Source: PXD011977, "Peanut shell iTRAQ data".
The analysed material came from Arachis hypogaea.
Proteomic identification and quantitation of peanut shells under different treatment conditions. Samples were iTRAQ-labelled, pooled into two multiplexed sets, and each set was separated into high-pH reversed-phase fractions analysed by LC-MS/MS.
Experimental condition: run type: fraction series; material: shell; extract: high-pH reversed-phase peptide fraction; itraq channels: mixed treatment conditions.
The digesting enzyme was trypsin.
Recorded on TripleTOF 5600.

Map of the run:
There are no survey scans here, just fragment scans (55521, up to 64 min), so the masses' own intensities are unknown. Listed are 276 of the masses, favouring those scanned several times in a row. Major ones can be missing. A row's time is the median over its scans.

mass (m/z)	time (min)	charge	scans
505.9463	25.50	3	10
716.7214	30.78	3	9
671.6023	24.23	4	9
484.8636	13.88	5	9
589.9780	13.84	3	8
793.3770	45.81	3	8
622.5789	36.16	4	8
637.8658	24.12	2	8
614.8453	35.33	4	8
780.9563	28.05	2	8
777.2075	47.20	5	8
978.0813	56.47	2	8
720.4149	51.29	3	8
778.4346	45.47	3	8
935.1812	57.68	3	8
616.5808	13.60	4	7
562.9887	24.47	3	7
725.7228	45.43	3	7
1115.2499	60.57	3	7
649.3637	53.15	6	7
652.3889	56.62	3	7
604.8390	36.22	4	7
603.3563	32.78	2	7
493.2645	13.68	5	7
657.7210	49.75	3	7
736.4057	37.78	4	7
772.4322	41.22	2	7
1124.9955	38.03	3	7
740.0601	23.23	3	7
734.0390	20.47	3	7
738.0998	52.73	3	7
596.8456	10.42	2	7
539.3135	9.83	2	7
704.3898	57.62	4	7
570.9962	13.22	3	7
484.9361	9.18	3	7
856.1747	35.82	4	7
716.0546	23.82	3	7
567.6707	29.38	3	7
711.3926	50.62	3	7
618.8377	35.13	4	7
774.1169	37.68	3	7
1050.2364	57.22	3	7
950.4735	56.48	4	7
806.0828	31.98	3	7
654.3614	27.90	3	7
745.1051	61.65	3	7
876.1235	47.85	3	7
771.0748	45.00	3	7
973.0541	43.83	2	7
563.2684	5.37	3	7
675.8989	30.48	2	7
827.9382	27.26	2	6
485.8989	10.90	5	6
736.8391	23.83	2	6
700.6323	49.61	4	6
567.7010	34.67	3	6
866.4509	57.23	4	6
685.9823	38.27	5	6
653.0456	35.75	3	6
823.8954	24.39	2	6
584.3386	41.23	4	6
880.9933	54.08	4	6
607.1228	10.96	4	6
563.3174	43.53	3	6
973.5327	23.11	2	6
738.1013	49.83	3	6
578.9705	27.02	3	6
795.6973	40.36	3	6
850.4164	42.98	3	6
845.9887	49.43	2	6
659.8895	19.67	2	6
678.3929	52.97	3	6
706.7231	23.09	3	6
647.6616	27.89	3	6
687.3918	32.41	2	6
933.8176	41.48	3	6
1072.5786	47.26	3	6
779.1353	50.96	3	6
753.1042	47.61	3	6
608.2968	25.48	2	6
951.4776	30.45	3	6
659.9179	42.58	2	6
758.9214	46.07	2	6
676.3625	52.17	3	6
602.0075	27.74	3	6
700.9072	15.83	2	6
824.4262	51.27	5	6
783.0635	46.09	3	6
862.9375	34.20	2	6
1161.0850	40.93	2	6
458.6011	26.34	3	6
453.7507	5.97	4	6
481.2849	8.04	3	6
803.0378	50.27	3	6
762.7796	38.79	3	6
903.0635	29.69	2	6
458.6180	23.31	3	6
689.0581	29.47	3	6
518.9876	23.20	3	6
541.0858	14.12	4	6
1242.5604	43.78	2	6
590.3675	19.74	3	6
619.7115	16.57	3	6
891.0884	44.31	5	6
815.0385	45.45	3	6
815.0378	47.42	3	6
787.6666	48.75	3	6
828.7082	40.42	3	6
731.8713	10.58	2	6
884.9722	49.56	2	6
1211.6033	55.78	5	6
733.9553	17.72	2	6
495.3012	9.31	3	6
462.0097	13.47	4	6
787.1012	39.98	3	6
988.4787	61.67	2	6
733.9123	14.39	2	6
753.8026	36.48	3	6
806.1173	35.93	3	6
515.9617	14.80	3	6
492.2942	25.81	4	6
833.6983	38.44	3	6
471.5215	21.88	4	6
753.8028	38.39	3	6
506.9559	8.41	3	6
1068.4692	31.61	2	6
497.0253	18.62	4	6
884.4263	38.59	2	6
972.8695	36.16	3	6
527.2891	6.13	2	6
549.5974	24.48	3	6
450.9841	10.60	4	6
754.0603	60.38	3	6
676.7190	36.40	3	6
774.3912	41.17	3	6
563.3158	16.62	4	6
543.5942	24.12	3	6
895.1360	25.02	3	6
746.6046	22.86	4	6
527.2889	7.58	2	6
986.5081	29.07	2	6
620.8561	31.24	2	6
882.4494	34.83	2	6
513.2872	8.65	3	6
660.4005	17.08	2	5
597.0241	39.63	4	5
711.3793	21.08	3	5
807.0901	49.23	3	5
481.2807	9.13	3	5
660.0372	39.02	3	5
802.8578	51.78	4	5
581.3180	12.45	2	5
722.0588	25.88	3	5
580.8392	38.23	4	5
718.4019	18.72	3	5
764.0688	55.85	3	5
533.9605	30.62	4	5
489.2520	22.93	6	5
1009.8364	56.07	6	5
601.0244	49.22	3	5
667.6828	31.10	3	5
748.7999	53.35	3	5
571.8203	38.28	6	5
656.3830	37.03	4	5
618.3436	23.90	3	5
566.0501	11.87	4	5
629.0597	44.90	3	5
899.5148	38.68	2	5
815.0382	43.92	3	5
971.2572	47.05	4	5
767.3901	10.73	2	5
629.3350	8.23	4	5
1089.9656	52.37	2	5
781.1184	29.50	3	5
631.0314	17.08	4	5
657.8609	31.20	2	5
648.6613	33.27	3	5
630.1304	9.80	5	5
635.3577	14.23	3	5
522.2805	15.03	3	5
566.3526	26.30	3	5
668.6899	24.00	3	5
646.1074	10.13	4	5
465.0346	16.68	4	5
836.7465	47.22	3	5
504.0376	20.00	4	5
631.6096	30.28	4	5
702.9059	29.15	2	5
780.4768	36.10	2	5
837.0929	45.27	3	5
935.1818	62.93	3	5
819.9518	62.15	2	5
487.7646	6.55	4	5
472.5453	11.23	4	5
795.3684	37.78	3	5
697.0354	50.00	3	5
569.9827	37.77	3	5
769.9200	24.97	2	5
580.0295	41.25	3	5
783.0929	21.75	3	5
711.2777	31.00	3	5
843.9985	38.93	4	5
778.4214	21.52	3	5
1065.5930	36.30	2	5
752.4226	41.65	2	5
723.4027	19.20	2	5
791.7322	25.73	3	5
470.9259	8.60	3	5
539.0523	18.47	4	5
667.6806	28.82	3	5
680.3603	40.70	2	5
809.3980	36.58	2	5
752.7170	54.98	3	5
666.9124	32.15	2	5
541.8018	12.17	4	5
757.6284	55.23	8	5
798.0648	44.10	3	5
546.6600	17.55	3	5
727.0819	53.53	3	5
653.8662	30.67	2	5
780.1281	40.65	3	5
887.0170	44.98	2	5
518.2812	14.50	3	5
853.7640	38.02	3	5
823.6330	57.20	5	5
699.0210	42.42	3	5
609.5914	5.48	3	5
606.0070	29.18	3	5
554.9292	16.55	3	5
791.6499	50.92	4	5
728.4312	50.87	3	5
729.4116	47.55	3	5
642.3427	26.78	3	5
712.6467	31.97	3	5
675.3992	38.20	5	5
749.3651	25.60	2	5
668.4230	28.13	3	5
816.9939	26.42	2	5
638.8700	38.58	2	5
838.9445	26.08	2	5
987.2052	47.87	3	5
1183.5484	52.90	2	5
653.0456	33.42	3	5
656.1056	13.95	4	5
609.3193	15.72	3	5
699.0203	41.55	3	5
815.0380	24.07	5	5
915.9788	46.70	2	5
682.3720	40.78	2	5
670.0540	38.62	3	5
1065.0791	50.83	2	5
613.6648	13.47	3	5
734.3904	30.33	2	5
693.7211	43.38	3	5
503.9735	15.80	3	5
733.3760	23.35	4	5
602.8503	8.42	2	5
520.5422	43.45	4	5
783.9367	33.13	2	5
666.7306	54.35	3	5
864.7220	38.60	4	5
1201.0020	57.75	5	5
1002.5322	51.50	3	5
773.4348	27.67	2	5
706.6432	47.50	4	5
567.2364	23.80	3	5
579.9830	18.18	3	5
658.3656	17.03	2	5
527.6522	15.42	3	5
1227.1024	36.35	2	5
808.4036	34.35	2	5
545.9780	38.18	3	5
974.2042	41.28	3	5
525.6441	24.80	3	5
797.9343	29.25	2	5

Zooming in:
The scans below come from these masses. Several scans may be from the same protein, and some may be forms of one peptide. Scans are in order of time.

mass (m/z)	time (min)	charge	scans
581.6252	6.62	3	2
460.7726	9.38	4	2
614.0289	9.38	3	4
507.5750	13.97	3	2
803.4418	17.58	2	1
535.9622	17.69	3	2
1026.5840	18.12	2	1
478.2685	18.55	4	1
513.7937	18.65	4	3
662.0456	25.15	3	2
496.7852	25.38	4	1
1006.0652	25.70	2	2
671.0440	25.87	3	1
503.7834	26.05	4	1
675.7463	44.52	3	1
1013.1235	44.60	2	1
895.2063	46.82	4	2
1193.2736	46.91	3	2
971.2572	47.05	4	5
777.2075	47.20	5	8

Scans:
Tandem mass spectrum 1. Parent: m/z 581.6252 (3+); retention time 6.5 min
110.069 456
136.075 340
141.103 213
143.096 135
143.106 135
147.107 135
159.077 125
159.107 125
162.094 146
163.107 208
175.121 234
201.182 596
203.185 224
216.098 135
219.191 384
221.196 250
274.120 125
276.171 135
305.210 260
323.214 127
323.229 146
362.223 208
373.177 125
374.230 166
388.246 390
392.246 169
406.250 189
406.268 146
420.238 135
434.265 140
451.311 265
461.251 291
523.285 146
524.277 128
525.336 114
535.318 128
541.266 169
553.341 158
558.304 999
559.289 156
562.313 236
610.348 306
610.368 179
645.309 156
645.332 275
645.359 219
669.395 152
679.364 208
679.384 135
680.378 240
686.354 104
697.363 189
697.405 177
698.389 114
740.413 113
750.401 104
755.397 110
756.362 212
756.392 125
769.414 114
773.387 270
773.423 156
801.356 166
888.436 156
Peaks accounted for: 175.12 y1 +R, 276.17 y2 +T, 461.25 y4 +AN, 558.30 y5 +P, 645.33 y6 +S, 773.39 y7 +Q, 888.44 y8 +D, 406.27 b1 +[iTRAQ8plex]-T, 553.34 b2 +F, 610.35 b3 +G, 373.18 y3-NH3, 541.27 y5-NH3, 755.40 y7-H2O, 756.36 y7-NH3, 535.32 b2-H2O, 679.36 b4-H2O, 750.40 b5-H2O, 525.34 a2, 216.10 int GSA
Best match: [iTRAQ8plex]-TFGSASDQSPANTR (99%)
Source protein: SHSP domain-containing protein (Ahy_B07g088599, A0A444YEY7)

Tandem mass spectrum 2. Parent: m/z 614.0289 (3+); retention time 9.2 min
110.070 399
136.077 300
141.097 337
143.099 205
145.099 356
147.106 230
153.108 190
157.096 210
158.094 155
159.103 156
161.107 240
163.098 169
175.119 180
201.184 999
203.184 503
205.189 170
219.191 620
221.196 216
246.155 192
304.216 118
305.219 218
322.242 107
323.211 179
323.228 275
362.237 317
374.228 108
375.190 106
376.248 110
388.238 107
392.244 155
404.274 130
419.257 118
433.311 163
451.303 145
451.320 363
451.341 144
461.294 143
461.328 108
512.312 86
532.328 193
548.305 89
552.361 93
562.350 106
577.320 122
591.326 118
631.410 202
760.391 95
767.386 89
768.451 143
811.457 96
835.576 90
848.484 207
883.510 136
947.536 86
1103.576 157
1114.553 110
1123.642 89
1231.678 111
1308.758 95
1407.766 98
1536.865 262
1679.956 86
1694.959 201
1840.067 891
Peaks accounted for: 451.32 y1 +K[iTRAQ8plex], 304.22 y2++ +R, 1308.76 y9, 362.24 b1 +[iTRAQ8plex]-G, 631.41 b4 +VAV, 433.31 a2
Best match: [iTRAQ8plex]-GVAVSSVEEARK[iTRAQ8plex] (90%)
Source protein: Succinate--CoA ligase [ADP-forming] subunit beta, mitochondrial (Ahy_A02g009260, A0A445EGP6)

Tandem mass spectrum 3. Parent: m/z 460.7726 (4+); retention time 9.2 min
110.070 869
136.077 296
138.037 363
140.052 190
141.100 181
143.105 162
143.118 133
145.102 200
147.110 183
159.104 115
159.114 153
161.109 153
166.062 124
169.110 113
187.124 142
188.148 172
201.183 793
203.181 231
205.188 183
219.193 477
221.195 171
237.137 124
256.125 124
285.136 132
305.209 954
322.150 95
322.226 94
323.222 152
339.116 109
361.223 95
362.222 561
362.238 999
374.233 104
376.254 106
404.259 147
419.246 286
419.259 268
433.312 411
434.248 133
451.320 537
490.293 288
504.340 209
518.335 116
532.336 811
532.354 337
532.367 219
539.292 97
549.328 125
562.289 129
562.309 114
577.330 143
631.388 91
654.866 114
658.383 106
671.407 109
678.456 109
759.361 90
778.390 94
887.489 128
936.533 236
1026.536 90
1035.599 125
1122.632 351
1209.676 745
Peaks accounted for: 451.32 y1 +K[iTRAQ8plex], 678.46 y3 +AR, 404.26 y4++ +E, 936.53 y5 +E, 1035.60 y6 +V, 1122.63 y7 +S, 1209.68 y8 +S, 654.87 y9++ +V, 362.24 b1 +[iTRAQ8plex]-G, 532.34 b3 +VA, 433.31 a2, 504.34 a3
Best match: [iTRAQ8plex]-GVAVSSVEEARK[iTRAQ8plex] (99%)
Source protein: Succinate--CoA ligase [ADP-forming] subunit beta, mitochondrial (Ahy_A02g009260, A0A445EGP6)

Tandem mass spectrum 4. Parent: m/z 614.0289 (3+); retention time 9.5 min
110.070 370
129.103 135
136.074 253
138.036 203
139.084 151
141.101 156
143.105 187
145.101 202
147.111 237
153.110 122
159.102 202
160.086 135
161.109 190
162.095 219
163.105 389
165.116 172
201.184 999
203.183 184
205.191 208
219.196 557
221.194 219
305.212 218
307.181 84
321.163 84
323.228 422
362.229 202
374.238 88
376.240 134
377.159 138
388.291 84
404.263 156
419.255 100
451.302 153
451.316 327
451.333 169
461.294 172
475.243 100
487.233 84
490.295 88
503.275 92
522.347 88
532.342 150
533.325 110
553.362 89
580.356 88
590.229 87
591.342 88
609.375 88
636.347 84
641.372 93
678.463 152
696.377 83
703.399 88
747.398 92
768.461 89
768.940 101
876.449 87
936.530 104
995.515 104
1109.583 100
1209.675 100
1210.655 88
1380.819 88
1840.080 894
The same neutral mass as scan 3, in a different charge state and at about the same time. Shared peaks include scan 3's b1, b3, y1, y3, y5 and y8.
Peaks accounted for: 451.32 y1 +K[iTRAQ8plex], 678.46 y3 +AR, 936.53 y5 +EE, 1209.68 y8 +SSV, 362.23 b1 +[iTRAQ8plex]-G, 461.29 b2 +V, 532.34 b3 +A, 305.21 whole tag
Best match: [iTRAQ8plex]-GVAVSSVEEARK[iTRAQ8plex] (90%)
Source protein: Succinate--CoA ligase [ADP-forming] subunit beta, mitochondrial (Ahy_A02g009260, A0A445EGP6)

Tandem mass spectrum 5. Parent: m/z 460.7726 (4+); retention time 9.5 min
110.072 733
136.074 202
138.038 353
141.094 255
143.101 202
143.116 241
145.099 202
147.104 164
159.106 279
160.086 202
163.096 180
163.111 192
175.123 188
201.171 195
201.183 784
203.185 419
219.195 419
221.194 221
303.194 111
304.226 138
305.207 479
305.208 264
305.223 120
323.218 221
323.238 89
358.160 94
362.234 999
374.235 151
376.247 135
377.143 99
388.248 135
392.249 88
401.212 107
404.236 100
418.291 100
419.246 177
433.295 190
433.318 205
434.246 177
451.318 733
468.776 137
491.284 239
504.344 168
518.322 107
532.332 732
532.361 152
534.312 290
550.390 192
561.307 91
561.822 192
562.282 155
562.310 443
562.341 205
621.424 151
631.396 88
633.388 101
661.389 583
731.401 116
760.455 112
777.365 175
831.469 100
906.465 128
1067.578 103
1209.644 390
The same precursor as scan 3 and at about the same time. Shared peaks include scan 3's b1, b3 and y1.
Peaks accounted for: 451.32 y1 +K[iTRAQ8plex], 468.78 y5++, 561.82 y7++ +SV, 362.23 b1 +[iTRAQ8plex]-G, 532.33 b3 +VA, 631.40 b4 +V, 731.40 y11-NH3++, 504.34 a3, 358.16 int VEE
Best match: [iTRAQ8plex]-GVAVSSVEEARK[iTRAQ8plex] (98%)
Source protein: Succinate--CoA ligase [ADP-forming] subunit beta, mitochondrial (Ahy_A02g009260, A0A445EGP6)

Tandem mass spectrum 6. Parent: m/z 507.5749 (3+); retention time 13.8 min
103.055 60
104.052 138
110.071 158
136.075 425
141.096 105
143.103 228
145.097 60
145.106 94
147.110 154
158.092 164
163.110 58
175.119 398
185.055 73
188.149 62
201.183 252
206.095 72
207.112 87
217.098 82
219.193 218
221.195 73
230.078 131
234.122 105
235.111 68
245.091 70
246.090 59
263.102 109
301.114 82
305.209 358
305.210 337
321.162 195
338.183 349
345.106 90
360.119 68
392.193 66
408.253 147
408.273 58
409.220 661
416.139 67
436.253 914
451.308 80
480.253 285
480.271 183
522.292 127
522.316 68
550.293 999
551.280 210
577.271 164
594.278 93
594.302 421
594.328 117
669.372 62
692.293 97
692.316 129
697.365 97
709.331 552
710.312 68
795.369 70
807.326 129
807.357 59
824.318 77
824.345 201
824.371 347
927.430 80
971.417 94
Peaks accounted for: 175.12 y1 +R, 338.18 y2 +Y, 409.22 y3 +A, 480.25 y4 +A, 594.30 y5 +N, 709.33 y6 +D, 824.35 y7 +D, 971.42 y8 +F, 436.25 b1 +[iTRAQ8plex]-M, 550.29 b2 +N, 697.37 b3 +F, 927.43 b5 +DD, 158.09 y1-NH3, 321.16 y2-NH3, 392.19 y3-NH3, 577.27 y5-NH3, 692.29 y6-NH3, 807.33 y7-NH3, 795.37 b4-NH3, 408.25 a1, 522.29 a2, 669.37 a3, 230.08 int DN, 263.10 int FD, 301.11 int DNA, 345.11 int DDN, 416.14 int DDNA, 104.05 immonium M, 136.08 immonium Y, 305.21 whole tag
Best match: [iTRAQ8plex]-MNFDDNAAYR (99%)
Source protein: Succinate--CoA ligase [ADP-forming] subunit beta, mitochondrial (Ahy_A02g009260, A0A445EGP6)

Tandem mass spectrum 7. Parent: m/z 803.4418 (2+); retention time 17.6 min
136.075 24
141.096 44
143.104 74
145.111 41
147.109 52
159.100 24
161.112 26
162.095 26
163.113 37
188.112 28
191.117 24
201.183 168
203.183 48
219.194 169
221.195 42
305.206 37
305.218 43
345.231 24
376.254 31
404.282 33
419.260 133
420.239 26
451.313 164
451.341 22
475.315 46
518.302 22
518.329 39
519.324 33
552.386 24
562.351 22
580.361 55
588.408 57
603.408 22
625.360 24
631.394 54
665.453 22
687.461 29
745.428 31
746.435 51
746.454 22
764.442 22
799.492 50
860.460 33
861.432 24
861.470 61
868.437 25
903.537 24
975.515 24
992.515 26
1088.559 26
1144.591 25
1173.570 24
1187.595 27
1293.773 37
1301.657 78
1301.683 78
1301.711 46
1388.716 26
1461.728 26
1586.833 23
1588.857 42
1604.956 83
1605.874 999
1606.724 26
Peaks accounted for: 745.43 y3 +MYK[iTRAQ8plex], 860.46 y4 +D, 1088.56 y6 +ID, 419.26 b1 +[iTRAQ8plex]-N, 518.33 b2 +V, 746.44 b4 +ID, 861.47 b5 +D, 992.52 b6 +M, 603.41 a3, 136.08 immonium Y, 305.22 whole tag
Best match: [iTRAQ8plex]-NVIDDMYK[iTRAQ8plex] (99%)
Source protein: Long-chain-fatty-acid--CoA ligase (Ahy_A05g024709, A0A445D6G5)

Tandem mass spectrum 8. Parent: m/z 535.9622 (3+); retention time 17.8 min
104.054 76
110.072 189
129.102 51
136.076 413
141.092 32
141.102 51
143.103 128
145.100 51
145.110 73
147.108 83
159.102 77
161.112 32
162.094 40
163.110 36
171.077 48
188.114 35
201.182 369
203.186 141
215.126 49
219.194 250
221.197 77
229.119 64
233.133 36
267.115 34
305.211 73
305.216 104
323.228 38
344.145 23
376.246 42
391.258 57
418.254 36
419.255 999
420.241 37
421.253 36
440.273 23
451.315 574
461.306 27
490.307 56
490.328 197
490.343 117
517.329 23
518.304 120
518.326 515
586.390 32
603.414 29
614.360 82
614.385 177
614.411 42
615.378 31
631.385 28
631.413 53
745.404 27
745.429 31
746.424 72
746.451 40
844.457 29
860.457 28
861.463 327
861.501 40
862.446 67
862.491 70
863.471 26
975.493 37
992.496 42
The same neutral mass as scan 7, in a different charge state and at about the same time. Shared peaks include scan 7's b1, b2, b4, b5, b6, y3 and y4.
Peaks accounted for: 451.32 y1 +K[iTRAQ8plex], 614.39 y2 +Y, 745.43 y3 +M, 860.46 y4 +D, 975.49 y5 +D, 419.26 b1 +[iTRAQ8plex]-N, 518.33 b2 +V, 631.41 b3 +I, 746.42 b4 +D, 861.46 b5 +D, 992.50 b6 +M, 391.26 a1, 490.33 a2, 603.41 a3, 229.12 int ID, 344.15 int IDD, 104.05 immonium M, 136.08 immonium Y, 305.22 whole tag
Best match: [iTRAQ8plex]-NVIDDMYK[iTRAQ8plex] (99%)
Source protein: Long-chain-fatty-acid--CoA ligase (Ahy_A05g024709, A0A445D6G5)

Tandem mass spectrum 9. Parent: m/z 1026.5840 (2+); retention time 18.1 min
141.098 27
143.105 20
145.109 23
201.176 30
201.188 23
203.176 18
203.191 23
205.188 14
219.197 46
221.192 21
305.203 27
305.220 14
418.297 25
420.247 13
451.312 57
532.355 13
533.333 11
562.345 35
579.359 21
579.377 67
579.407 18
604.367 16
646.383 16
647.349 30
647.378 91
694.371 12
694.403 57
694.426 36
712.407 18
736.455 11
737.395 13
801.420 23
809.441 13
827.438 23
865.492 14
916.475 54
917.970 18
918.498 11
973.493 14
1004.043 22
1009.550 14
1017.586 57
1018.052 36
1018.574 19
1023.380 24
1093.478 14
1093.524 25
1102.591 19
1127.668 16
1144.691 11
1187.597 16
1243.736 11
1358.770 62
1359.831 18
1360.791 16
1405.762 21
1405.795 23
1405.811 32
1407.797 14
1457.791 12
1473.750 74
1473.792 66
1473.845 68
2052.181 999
Peaks accounted for: 451.31 y1 +K[iTRAQ8plex], 579.38 y2 +Q, 694.40 y3 +D, 809.44 y4 +D, 1405.80 y9, 418.30 b1 +[iTRAQ8plex]-I, 647.38 b3 +ND, 1243.74 b8, 1358.77 b9 +D, 1473.79 b10 +D, 737.40 b10++, 801.42 b11++ +Q, 562.35 y2-NH3, 1017.59 precursor-H2O++, 1018.05 precursor-NH3++
Best match: [iTRAQ8plex]-INDIRVEVDDQK[iTRAQ8plex] (99%)
Source protein: SHSP domain-containing protein (Ahy_B07g088599, A0A444YEY7)

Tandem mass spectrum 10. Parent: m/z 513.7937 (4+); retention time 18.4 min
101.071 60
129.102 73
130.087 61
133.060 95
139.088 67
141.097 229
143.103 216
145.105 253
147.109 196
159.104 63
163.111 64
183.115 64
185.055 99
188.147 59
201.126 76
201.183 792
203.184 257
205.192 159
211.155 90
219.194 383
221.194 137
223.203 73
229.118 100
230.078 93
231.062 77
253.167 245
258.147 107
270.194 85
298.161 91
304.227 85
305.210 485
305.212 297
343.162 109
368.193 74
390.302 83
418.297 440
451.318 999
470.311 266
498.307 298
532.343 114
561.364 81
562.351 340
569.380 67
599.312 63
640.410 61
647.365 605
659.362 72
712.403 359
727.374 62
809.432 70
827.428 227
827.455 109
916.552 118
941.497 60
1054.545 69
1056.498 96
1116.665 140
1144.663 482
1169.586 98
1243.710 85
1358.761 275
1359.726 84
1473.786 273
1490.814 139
The same neutral mass as scan 9, at another charge and at about the same time. Recurring here: scan 9's b1, b3, b9, b10, y1 and y4.
Peaks accounted for: 451.32 y1 +K[iTRAQ8plex], 809.43 y4 +DDQ, 418.30 b1 +[iTRAQ8plex]-I, 532.34 b2 +N, 647.37 b3 +D, 916.55 b5 +IR, 1144.66 b7 +VE, 1358.76 b9 +VD, 1473.79 b10 +D, 561.36 y2-H2O, 562.35 y2-NH3, 390.30 a1, 1116.67 a7, 343.16 int NDI, 498.31 int IRVE, 101.07 immonium Q, 305.21 whole tag
Best match: [iTRAQ8plex]-INDIRVEVDDQK[iTRAQ8plex] (99%)
Source protein: SHSP domain-containing protein (Ahy_B07g088599, A0A444YEY7)

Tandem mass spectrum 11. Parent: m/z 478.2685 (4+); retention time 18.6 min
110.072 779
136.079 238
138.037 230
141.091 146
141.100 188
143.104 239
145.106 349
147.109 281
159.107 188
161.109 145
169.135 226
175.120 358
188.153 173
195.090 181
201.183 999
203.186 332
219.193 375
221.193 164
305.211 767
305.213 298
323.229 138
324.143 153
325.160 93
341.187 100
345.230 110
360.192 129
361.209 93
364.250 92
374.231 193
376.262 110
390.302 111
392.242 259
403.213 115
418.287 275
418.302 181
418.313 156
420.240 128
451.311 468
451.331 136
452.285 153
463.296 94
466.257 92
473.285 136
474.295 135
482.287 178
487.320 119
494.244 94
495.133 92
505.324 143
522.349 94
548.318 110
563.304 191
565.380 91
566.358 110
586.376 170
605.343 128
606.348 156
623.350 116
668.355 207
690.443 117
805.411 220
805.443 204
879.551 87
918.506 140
Peaks accounted for: 175.12 y1 +R, 345.23 y3 +GI, 482.29 y4 +H, 668.36 y5 +W, 805.41 y6 +H, 403.21 y6++, 918.51 y7 +I, 418.30 b1 +[iTRAQ8plex]-L, 505.32 b2 +S, 487.32 b2-H2O, 390.30 a1, 110.07 immonium H, 305.21 whole tag
Best match: [iTRAQ8plex]-LSTEGTVIHWHGIR (99%)
Source protein: L-ascorbate oxidase (Ahy_A04g021603, A0A445DKZ4)

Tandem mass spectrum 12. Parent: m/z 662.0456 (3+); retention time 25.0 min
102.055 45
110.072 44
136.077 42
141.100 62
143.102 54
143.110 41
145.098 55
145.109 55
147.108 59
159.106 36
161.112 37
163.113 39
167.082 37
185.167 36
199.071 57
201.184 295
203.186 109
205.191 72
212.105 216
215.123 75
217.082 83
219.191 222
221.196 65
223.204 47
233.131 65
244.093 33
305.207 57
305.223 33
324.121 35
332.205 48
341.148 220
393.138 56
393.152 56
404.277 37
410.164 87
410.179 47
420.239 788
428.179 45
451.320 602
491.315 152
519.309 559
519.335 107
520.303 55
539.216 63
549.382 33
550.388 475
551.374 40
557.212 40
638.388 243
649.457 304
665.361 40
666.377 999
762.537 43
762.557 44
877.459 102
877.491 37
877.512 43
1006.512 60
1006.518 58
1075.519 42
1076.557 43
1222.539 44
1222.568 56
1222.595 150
Peaks accounted for: 451.32 y1 +K[iTRAQ8plex], 550.39 y2 +V, 649.46 y3 +V, 762.54 y4 +I, 420.24 b1 +[iTRAQ8plex]-D, 519.31 b2 +V, 666.38 b3 +F, 877.46 b5 +PN, 1006.51 b6 +E, 1222.60 b8 +SE, 1075.52 b7-H2O, 491.32 a2, 638.39 a3, 199.07 int ES-H2O, 212.11 int PN, 217.08 int ES, 244.09 int NE, 341.15 int PNE, 428.18 int PNES, 102.06 immonium E
Best match: [iTRAQ8plex]-DVFPNESEIVVK[iTRAQ8plex] (99%)
Source protein: Succinate--CoA ligase [ADP-forming] subunit beta, mitochondrial (Ahy_A02g009260, A0A445EGP6)

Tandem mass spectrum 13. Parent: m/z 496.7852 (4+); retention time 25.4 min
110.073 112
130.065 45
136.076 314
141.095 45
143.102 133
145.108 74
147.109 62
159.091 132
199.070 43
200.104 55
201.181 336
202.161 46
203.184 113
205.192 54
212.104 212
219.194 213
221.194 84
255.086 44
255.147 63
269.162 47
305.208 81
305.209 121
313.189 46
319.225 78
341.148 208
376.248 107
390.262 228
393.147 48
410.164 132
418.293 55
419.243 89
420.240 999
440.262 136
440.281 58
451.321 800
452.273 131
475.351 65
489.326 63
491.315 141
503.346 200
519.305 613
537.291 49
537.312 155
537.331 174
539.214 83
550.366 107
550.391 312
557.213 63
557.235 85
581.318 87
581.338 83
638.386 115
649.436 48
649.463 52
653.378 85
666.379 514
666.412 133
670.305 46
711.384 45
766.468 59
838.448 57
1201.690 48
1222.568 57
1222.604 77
Same neutral mass as scan 12, at another charge and at about the same time. Recurring here: that scan's b1, b2, b3, b8, y1, y2 and y3.
Peaks accounted for: 451.32 y1 +K[iTRAQ8plex], 550.39 y2 +V, 649.46 y3 +V, 420.24 b1 +[iTRAQ8plex]-D, 519.31 b2 +V, 666.38 b3 +F, 1222.60 b8, 491.32 a2, 638.39 a3, 341.15 int PNE, 670.31 int PNESEI
Best match: [iTRAQ8plex]-DVFPNESEIVVK[iTRAQ8plex] (99%)
Source protein: Succinate--CoA ligase [ADP-forming] subunit beta, mitochondrial (Ahy_A02g009260, A0A445EGP6)

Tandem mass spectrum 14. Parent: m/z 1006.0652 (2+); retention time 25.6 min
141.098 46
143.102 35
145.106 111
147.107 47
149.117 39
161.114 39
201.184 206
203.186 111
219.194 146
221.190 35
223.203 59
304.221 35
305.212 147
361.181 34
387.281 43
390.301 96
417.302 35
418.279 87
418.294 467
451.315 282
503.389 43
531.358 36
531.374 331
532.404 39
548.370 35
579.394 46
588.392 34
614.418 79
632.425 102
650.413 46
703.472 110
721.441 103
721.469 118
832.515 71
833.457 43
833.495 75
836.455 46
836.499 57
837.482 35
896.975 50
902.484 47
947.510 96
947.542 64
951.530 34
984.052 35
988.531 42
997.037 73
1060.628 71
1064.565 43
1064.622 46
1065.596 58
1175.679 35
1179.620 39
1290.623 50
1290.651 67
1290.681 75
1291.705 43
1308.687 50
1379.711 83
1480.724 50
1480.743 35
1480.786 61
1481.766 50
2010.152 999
Peaks accounted for: 451.32 y1 +K[iTRAQ8plex], 650.41 y3 +AQ, 721.44 y4 +A, 1179.62 y8, 1379.71 y10 +AE, 1480.74 y11 +T, 418.29 b1 +[iTRAQ8plex]-L, 531.37 b2 +I, 632.43 b3 +T, 703.47 b4 +A, 832.52 b5 +E, 947.54 b6 +D, 1060.63 b7 +L, 1290.68 b9 +DD, 1290.65 y9-H2O, 614.42 b3-H2O, 390.30 a1, 503.39 a2, 997.04 precursor-H2O++, 305.21 whole tag
Best match: [iTRAQ8plex]-LITAEDLDDAAQK[iTRAQ8plex] (99%)
Source protein: Succinate--CoA ligase [ADP-forming] subunit beta, mitochondrial (Ahy_A02g009260, A0A445EGP6)

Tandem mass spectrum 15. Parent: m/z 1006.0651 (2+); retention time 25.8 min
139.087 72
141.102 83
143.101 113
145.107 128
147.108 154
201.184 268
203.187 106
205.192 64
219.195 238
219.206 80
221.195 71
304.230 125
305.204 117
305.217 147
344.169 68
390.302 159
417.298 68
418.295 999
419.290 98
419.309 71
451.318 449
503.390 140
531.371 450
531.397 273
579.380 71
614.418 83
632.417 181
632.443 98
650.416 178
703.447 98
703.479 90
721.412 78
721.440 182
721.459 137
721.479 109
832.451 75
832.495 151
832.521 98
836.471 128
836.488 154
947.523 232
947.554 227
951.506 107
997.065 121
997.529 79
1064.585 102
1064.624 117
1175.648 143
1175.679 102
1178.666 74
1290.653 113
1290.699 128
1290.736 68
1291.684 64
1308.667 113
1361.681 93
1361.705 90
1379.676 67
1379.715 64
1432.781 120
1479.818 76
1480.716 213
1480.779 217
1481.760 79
Same precursor as scan 14 and at about the same time. Shared peaks include scan 14's b3, b4, b5, b6, b9, y1, y3 and y11.
Peaks accounted for: 451.32 y1 +K[iTRAQ8plex], 579.38 y2 +Q, 650.42 y3 +A, 721.46 y4 +A, 836.47 y5 +D, 951.51 y6 +D, 1064.59 y7 +L, 1308.67 y9 +ED, 1379.68 y10 +A, 1480.72 y11 +T, 418.30 b1 +[iTRAQ8plex]-L, 531.37 b2 +I, 632.42 b3 +T, 703.48 b4 +A, 832.52 b5 +E, 947.52 b6 +D, 1175.65 b8 +LD, 1290.65 b9 +D, 1361.71 b10 +A, 1361.68 y10-H2O, 614.42 b3-H2O, 390.30 a1, 503.39 a2, 997.07 precursor-H2O++, 997.53 precursor-NH3++
Best match: [iTRAQ8plex]-LITAEDLDDAAQK[iTRAQ8plex] (99%)
Source protein: Succinate--CoA ligase [ADP-forming] subunit beta, mitochondrial (Ahy_A02g009260, A0A445EGP6)

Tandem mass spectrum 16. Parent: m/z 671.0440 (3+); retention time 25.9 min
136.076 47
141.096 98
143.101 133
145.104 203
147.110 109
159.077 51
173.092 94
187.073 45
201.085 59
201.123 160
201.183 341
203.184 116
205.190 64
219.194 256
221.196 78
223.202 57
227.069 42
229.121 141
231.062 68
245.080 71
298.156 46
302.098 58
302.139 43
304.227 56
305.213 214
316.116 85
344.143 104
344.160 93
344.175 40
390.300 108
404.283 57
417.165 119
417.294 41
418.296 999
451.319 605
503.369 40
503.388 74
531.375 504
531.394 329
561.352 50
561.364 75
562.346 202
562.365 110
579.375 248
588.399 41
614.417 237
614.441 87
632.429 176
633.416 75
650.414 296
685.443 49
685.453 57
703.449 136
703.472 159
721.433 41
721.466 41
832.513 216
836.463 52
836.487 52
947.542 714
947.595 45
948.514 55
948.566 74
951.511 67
The same neutral mass as scan 15, in a different charge state and at about the same time. Shared peaks include that scan's b4, b5, b6, y1, y2, y3, y5 and y6.
Peaks accounted for: 451.32 y1 +K[iTRAQ8plex], 579.38 y2 +Q, 650.41 y3 +A, 836.49 y5 +DA, 951.51 y6 +D, 418.30 b1 +[iTRAQ8plex]-L, 531.38 b2 +I, 632.43 b3 +T, 703.47 b4 +A, 832.51 b5 +E, 947.54 b6 +D, 561.36 y2-H2O, 562.35 y2-NH3, 614.42 b3-H2O, 685.45 b4-H2O, 390.30 a1, 503.39 a2, 159.08 int DA-CO, 173.09 int TA, 187.07 int DA, 201.09 int AE, 201.12 int DL-CO, 229.12 int DL, 231.06 int DD, 245.08 int ED, 302.10 int DDA, 316.12 int AED, 344.14 int DLD, 417.17 int TAED, 305.21 whole tag
Best match: [iTRAQ8plex]-LITAEDLDDAAQK[iTRAQ8plex] (99%)
Source protein: Succinate--CoA ligase [ADP-forming] subunit beta, mitochondrial (Ahy_A02g009260, A0A445EGP6)

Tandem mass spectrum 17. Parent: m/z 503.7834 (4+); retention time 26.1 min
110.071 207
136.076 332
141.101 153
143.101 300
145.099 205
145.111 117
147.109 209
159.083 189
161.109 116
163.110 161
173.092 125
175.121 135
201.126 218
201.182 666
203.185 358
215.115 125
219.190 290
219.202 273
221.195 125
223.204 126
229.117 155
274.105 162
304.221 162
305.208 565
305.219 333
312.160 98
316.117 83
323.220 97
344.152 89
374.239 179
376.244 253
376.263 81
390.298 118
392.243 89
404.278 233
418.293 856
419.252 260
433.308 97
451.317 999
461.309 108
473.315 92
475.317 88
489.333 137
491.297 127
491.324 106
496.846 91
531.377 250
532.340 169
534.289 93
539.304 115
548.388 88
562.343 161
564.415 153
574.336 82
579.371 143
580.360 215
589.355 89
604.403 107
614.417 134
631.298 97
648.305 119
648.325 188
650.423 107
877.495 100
Peaks accounted for: 451.32 y1 +K[iTRAQ8plex], 579.37 y2 +Q, 650.42 y3 +A, 418.29 b1 +[iTRAQ8plex]-L, 531.38 b2 +I, 433.31 y1-H2O, 562.34 y2-NH3, 614.42 b3-H2O, 390.30 a1, 305.21 whole tag
Best match: [iTRAQ8plex]-LITAEDLDDAAQK[iTRAQ8plex] picked at isotope +1 (50%) or [iTRAQ8plex]-LITAEDLDDAAQ[Deamidated]K[iTRAQ8plex] (10%) or something else (40%)
Deamidation and a 13C precursor both add about 1 Da.
Source protein: Succinate--CoA ligase [ADP-forming] subunit beta, mitochondrial (Ahy_A02g009260, A0A445EGP6), if the peptide is right

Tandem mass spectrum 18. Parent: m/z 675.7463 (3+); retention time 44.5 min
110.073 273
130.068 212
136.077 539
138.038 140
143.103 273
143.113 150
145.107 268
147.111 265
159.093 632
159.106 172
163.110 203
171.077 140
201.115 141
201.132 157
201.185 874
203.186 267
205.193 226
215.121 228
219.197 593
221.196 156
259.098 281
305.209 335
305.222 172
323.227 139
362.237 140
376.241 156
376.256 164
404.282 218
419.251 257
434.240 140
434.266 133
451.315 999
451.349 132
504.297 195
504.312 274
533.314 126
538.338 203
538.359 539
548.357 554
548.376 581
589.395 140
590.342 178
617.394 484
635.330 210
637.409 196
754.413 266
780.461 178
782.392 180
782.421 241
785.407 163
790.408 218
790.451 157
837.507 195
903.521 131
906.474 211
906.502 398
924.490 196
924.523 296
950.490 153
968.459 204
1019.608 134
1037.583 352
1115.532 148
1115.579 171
Peaks accounted for: 451.32 y1 +K[iTRAQ8plex], 548.38 y2 +P, 376.26 b1 +[iTRAQ8plex]-A, 504.31 b3 +AG, 617.39 b4 +L, 780.46 b5 +Y, 924.52 b7 +GS, 1037.58 b8 +L, 906.50 b7-H2O, 1019.61 b8-H2O, 136.08 immonium Y
Best match: [iTRAQ8plex]-AAGLYGSLIVDLPK[iTRAQ8plex] (99%)
Source protein: L-ascorbate oxidase (Ahy_A04g021603, A0A445DKZ4)

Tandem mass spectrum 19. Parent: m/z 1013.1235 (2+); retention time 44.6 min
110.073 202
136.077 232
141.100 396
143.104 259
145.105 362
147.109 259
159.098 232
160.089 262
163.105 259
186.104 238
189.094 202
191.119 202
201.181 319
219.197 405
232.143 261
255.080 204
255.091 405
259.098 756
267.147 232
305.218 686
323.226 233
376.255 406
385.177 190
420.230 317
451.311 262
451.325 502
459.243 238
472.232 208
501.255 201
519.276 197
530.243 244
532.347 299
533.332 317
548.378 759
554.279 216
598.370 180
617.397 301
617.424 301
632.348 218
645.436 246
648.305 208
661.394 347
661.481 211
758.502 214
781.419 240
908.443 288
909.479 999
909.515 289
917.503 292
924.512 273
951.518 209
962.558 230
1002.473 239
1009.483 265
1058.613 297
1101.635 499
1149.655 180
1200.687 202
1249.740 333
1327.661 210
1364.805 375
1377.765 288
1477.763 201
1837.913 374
The same neutral mass as scan 18, in a different charge state and at about the same time. Shared peaks include scan 18's b1, b4, b7, y1 and y2.
Peaks accounted for: 451.31 y1 +K[iTRAQ8plex], 548.38 y2 +P, 376.26 b1 +[iTRAQ8plex]-A, 617.40 b4 +AGL, 924.51 b7 +YGS, 1249.74 b10 +LIV, 1364.81 b11 +D, 136.08 immonium Y
Best match: [iTRAQ8plex]-AAGLYGSLIVDLPK[iTRAQ8plex] (90%)
Source protein: L-ascorbate oxidase (Ahy_A04g021603, A0A445DKZ4)

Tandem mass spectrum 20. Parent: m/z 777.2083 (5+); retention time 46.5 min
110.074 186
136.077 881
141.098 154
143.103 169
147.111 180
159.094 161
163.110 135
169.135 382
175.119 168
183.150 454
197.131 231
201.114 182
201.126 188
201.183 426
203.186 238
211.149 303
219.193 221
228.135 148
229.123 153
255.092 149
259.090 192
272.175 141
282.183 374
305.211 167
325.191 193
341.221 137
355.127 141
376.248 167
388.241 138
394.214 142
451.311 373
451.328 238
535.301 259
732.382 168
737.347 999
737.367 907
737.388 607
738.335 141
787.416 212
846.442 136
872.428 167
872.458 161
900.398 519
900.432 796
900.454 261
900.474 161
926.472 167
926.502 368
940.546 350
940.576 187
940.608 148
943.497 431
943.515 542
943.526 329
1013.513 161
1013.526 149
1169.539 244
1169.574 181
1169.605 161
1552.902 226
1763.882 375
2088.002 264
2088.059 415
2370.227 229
Peaks accounted for: 175.12 y1 +R, 272.18 y2 +P, 943.52 y8, 1763.88 y16, 2088.06 y19 +PVQ, 535.30 b2 +[iTRAQ8plex]-TE, 737.37 b4 +SD, 900.43 b5 +Y, 1013.51 b6 +L, 732.38 y6-NH3, 926.47 y8-NH3, 1169.57 b8-H2O, 872.43 a5, 282.18 int PLA, 136.08 immonium Y
Best match: [iTRAQ8plex]-TESDYLSSVVQPLAPVQGGEFSTLEPPSFSRPR (90%)
Source protein: SHSP domain-containing protein (Ahy_B07g088599, A0A444YEY7)

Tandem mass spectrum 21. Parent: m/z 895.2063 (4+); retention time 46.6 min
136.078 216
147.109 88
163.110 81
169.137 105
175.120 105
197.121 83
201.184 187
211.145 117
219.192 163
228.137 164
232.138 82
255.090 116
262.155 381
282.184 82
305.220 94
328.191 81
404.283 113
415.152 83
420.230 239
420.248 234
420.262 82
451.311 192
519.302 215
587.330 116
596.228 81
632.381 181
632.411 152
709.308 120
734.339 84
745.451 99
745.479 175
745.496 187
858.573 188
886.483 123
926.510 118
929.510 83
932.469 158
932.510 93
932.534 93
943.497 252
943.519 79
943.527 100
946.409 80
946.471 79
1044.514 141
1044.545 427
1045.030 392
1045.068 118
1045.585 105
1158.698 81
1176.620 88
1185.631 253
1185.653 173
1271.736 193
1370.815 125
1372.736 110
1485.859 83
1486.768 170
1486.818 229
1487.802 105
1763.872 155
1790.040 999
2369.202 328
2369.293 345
Against scan 20, this peptide measures about 304.21 Da lighter. Recurring here: that scan's y1, y8 and y16. Moved by the same mass: that scan's b5 to 596.23, b6 to 709.31.
Peaks accounted for: 175.12 y1 +R, 943.52 y8, 1185.63 y10 +LE, 1763.87 y16, 946.47 y17++ +Q, 1044.51 y19++ +PV, 2369.20 y22 +PLA, 596.23 b5, 709.31 b6 +L, 1176.62 y22-NH3++, 415.15 b4-H2O, 136.08 immonium Y
Best match: TESDYLSSVVQPLAPVQGGEFSTLEPPSFSRPR (90%)
Source protein: SHSP domain-containing protein (Ahy_B07g088599, A0A444YEY7)

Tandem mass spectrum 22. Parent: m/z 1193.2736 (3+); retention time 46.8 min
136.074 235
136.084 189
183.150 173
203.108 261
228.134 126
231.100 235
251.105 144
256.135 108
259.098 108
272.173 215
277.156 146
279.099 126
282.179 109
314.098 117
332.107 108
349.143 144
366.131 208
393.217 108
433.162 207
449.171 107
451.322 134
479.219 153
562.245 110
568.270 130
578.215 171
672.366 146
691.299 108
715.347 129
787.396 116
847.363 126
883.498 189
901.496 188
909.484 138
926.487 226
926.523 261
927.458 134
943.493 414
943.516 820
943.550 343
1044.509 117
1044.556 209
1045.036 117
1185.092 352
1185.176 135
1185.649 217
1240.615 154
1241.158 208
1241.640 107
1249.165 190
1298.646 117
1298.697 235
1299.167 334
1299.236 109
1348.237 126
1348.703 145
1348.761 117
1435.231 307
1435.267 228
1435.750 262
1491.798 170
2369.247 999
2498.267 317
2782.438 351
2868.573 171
Same neutral mass as scan 21, at another charge and at about the same time. The peaks in common include scan 21's y8, y10 and y22.
Peaks accounted for: 272.17 y2 +PR, 943.52 y8, 1185.65 y10 +LE, 1044.56 y19++, 2369.25 y22 +PLA, 1249.17 y23++ +Q, 1298.70 y24++ +V, 1348.24 y25++ +V, 2782.44 y26 +S, 1435.23 y27++ +S, 1491.80 y28++ +L, 231.10 b2 +TE, 433.16 b4 +SD, 926.49 y8-NH3, 1240.62 y23-NH3++, 578.22 b5-H2O, 691.30 b6-H2O, 203.11 a2, 366.13 int SDY, 479.22 int SDYL, 136.07 immonium Y
Best match: TESDYLSSVVQPLAPVQGGEFSTLEPPSFSRPR (90%)
Source protein: SHSP domain-containing protein (Ahy_B07g088599, A0A444YEY7)

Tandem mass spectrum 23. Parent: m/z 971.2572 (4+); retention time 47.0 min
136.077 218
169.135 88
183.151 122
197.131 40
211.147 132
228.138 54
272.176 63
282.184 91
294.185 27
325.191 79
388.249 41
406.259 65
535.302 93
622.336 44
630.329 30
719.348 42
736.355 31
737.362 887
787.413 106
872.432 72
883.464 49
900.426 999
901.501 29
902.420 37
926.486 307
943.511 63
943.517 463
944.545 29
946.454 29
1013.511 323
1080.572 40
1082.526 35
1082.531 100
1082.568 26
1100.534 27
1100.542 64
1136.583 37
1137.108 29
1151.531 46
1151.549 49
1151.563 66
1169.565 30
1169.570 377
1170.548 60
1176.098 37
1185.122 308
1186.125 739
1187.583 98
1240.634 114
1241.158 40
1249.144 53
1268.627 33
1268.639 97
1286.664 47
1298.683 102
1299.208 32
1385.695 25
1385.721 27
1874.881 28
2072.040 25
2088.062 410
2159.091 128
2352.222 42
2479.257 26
The same neutral mass as scan 20, at another charge. Recurring here: that scan's b2, b4, b5, b6, y2, y8 and y19.
Peaks accounted for: 272.18 y2 +PR, 943.51 y8, 946.45 y17++, 2088.06 y19 +PV, 2159.09 y20 +A, 1136.58 y21++ +L, 1185.12 y22++ +P, 1249.14 y23++ +Q, 1298.68 y24++ +V, 406.26 b1 +[iTRAQ8plex]-T, 535.30 b2 +E, 622.34 b3 +S, 737.36 b4 +D, 900.43 b5 +Y, 1013.51 b6 +L, 1100.54 b7 +S, 1187.58 b8 +S, 1286.66 b9 +V, 1385.72 b10 +V, 926.49 y8-NH3, 1874.88 y17-NH3, 2352.22 y22-NH3, 1176.10 y22-H2O++, 2479.26 y23-H2O, 1240.63 y23-NH3++, 719.35 b4-H2O, 1082.53 b7-H2O, 1169.57 b8-H2O, 1268.63 b9-H2O, 872.43 a5, 169.14 int PV-CO, 197.13 int PV, 282.18 int PLA, 136.08 immonium Y
Best match: [iTRAQ8plex]-TESDYLSSVVQPLAPVQGGEFSTLEPPSFSRPR (99%)
Source protein: SHSP domain-containing protein (Ahy_B07g088599, A0A444YEY7)

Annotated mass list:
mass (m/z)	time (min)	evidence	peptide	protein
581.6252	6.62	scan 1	[iTRAQ8plex]-TFGSASDQSPANTR	SHSP domain-containing protein (A0A444YEY7)
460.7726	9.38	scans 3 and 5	[iTRAQ8plex]-GVAVSSVEEARK[iTRAQ8plex]	Succinate--CoA ligase [ADP-forming] subunit beta, mitochondrial (A0A445EGP6)
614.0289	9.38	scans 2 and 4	[iTRAQ8plex]-GVAVSSVEEARK[iTRAQ8plex]	Succinate--CoA ligase [ADP-forming] subunit beta, mitochondrial (A0A445EGP6)
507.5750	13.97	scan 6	[iTRAQ8plex]-MNFDDNAAYR	Succinate--CoA ligase [ADP-forming] subunit beta, mitochondrial (A0A445EGP6)
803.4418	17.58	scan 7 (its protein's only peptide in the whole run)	[iTRAQ8plex]-NVIDDMYK[iTRAQ8plex]	Long-chain-fatty-acid--CoA ligase (A0A445D6G5) (rests on one peptide)
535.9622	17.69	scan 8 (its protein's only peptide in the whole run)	[iTRAQ8plex]-NVIDDMYK[iTRAQ8plex]	Long-chain-fatty-acid--CoA ligase (A0A445D6G5) (rests on one peptide)
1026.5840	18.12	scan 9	[iTRAQ8plex]-INDIRVEVDDQK[iTRAQ8plex]	SHSP domain-containing protein (A0A444YEY7)
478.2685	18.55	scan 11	[iTRAQ8plex]-LSTEGTVIHWHGIR	L-ascorbate oxidase (A0A445DKZ4)
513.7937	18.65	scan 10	[iTRAQ8plex]-INDIRVEVDDQK[iTRAQ8plex]	SHSP domain-containing protein (A0A444YEY7)
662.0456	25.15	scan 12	[iTRAQ8plex]-DVFPNESEIVVK[iTRAQ8plex]	Succinate--CoA ligase [ADP-forming] subunit beta, mitochondrial (A0A445EGP6)
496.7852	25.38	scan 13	[iTRAQ8plex]-DVFPNESEIVVK[iTRAQ8plex]	Succinate--CoA ligase [ADP-forming] subunit beta, mitochondrial (A0A445EGP6)
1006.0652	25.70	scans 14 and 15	[iTRAQ8plex]-LITAEDLDDAAQK[iTRAQ8plex]	Succinate--CoA ligase [ADP-forming] subunit beta, mitochondrial (A0A445EGP6)
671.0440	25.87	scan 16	[iTRAQ8plex]-LITAEDLDDAAQK[iTRAQ8plex]	Succinate--CoA ligase [ADP-forming] subunit beta, mitochondrial (A0A445EGP6)
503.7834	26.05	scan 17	[iTRAQ8plex]-LITAEDLDDAAQK[iTRAQ8plex] picked at isotope +1 (only a guess)	Succinate--CoA ligase [ADP-forming] subunit beta, mitochondrial (A0A445EGP6), if the peptide is right
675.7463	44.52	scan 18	[iTRAQ8plex]-AAGLYGSLIVDLPK[iTRAQ8plex]	L-ascorbate oxidase (A0A445DKZ4)
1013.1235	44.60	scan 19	[iTRAQ8plex]-AAGLYGSLIVDLPK[iTRAQ8plex]	L-ascorbate oxidase (A0A445DKZ4)
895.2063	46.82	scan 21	TESDYLSSVVQPLAPVQGGEFSTLEPPSFSRPR	SHSP domain-containing protein (A0A444YEY7)
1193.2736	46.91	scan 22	TESDYLSSVVQPLAPVQGGEFSTLEPPSFSRPR	SHSP domain-containing protein (A0A444YEY7)
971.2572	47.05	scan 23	[iTRAQ8plex]-TESDYLSSVVQPLAPVQGGEFSTLEPPSFSRPR	SHSP domain-containing protein (A0A444YEY7)
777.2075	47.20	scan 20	[iTRAQ8plex]-TESDYLSSVVQPLAPVQGGEFSTLEPPSFSRPR	SHSP domain-containing protein (A0A444YEY7)

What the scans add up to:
- Scans 1, 9, 10, 20, 21, 22 and 23: 3 peptides of SHSP domain-containing protein (Ahy_B07g088599, A0A444YEY7). These scans cover residues 76-89, 117-149 and 191-202 of its 268 residues.
- Scans 2, 3, 4, 5, 6, 12, 13, 14, 15 and 16: 4 peptides of Succinate--CoA ligase [ADP-forming] subunit beta, mitochondrial (Ahy_A02g009260, A0A445EGP6). These scans cover residues 49-60, 64-75, 251-260 and 403-415 of its 421 residues. Scan 17 may belong here too.
- Scans 11, 18 and 19: 2 peptides of L-ascorbate oxidase (Ahy_A04g021603, A0A445DKZ4). These scans cover residues 72-85 and 132-145 of its 574 residues.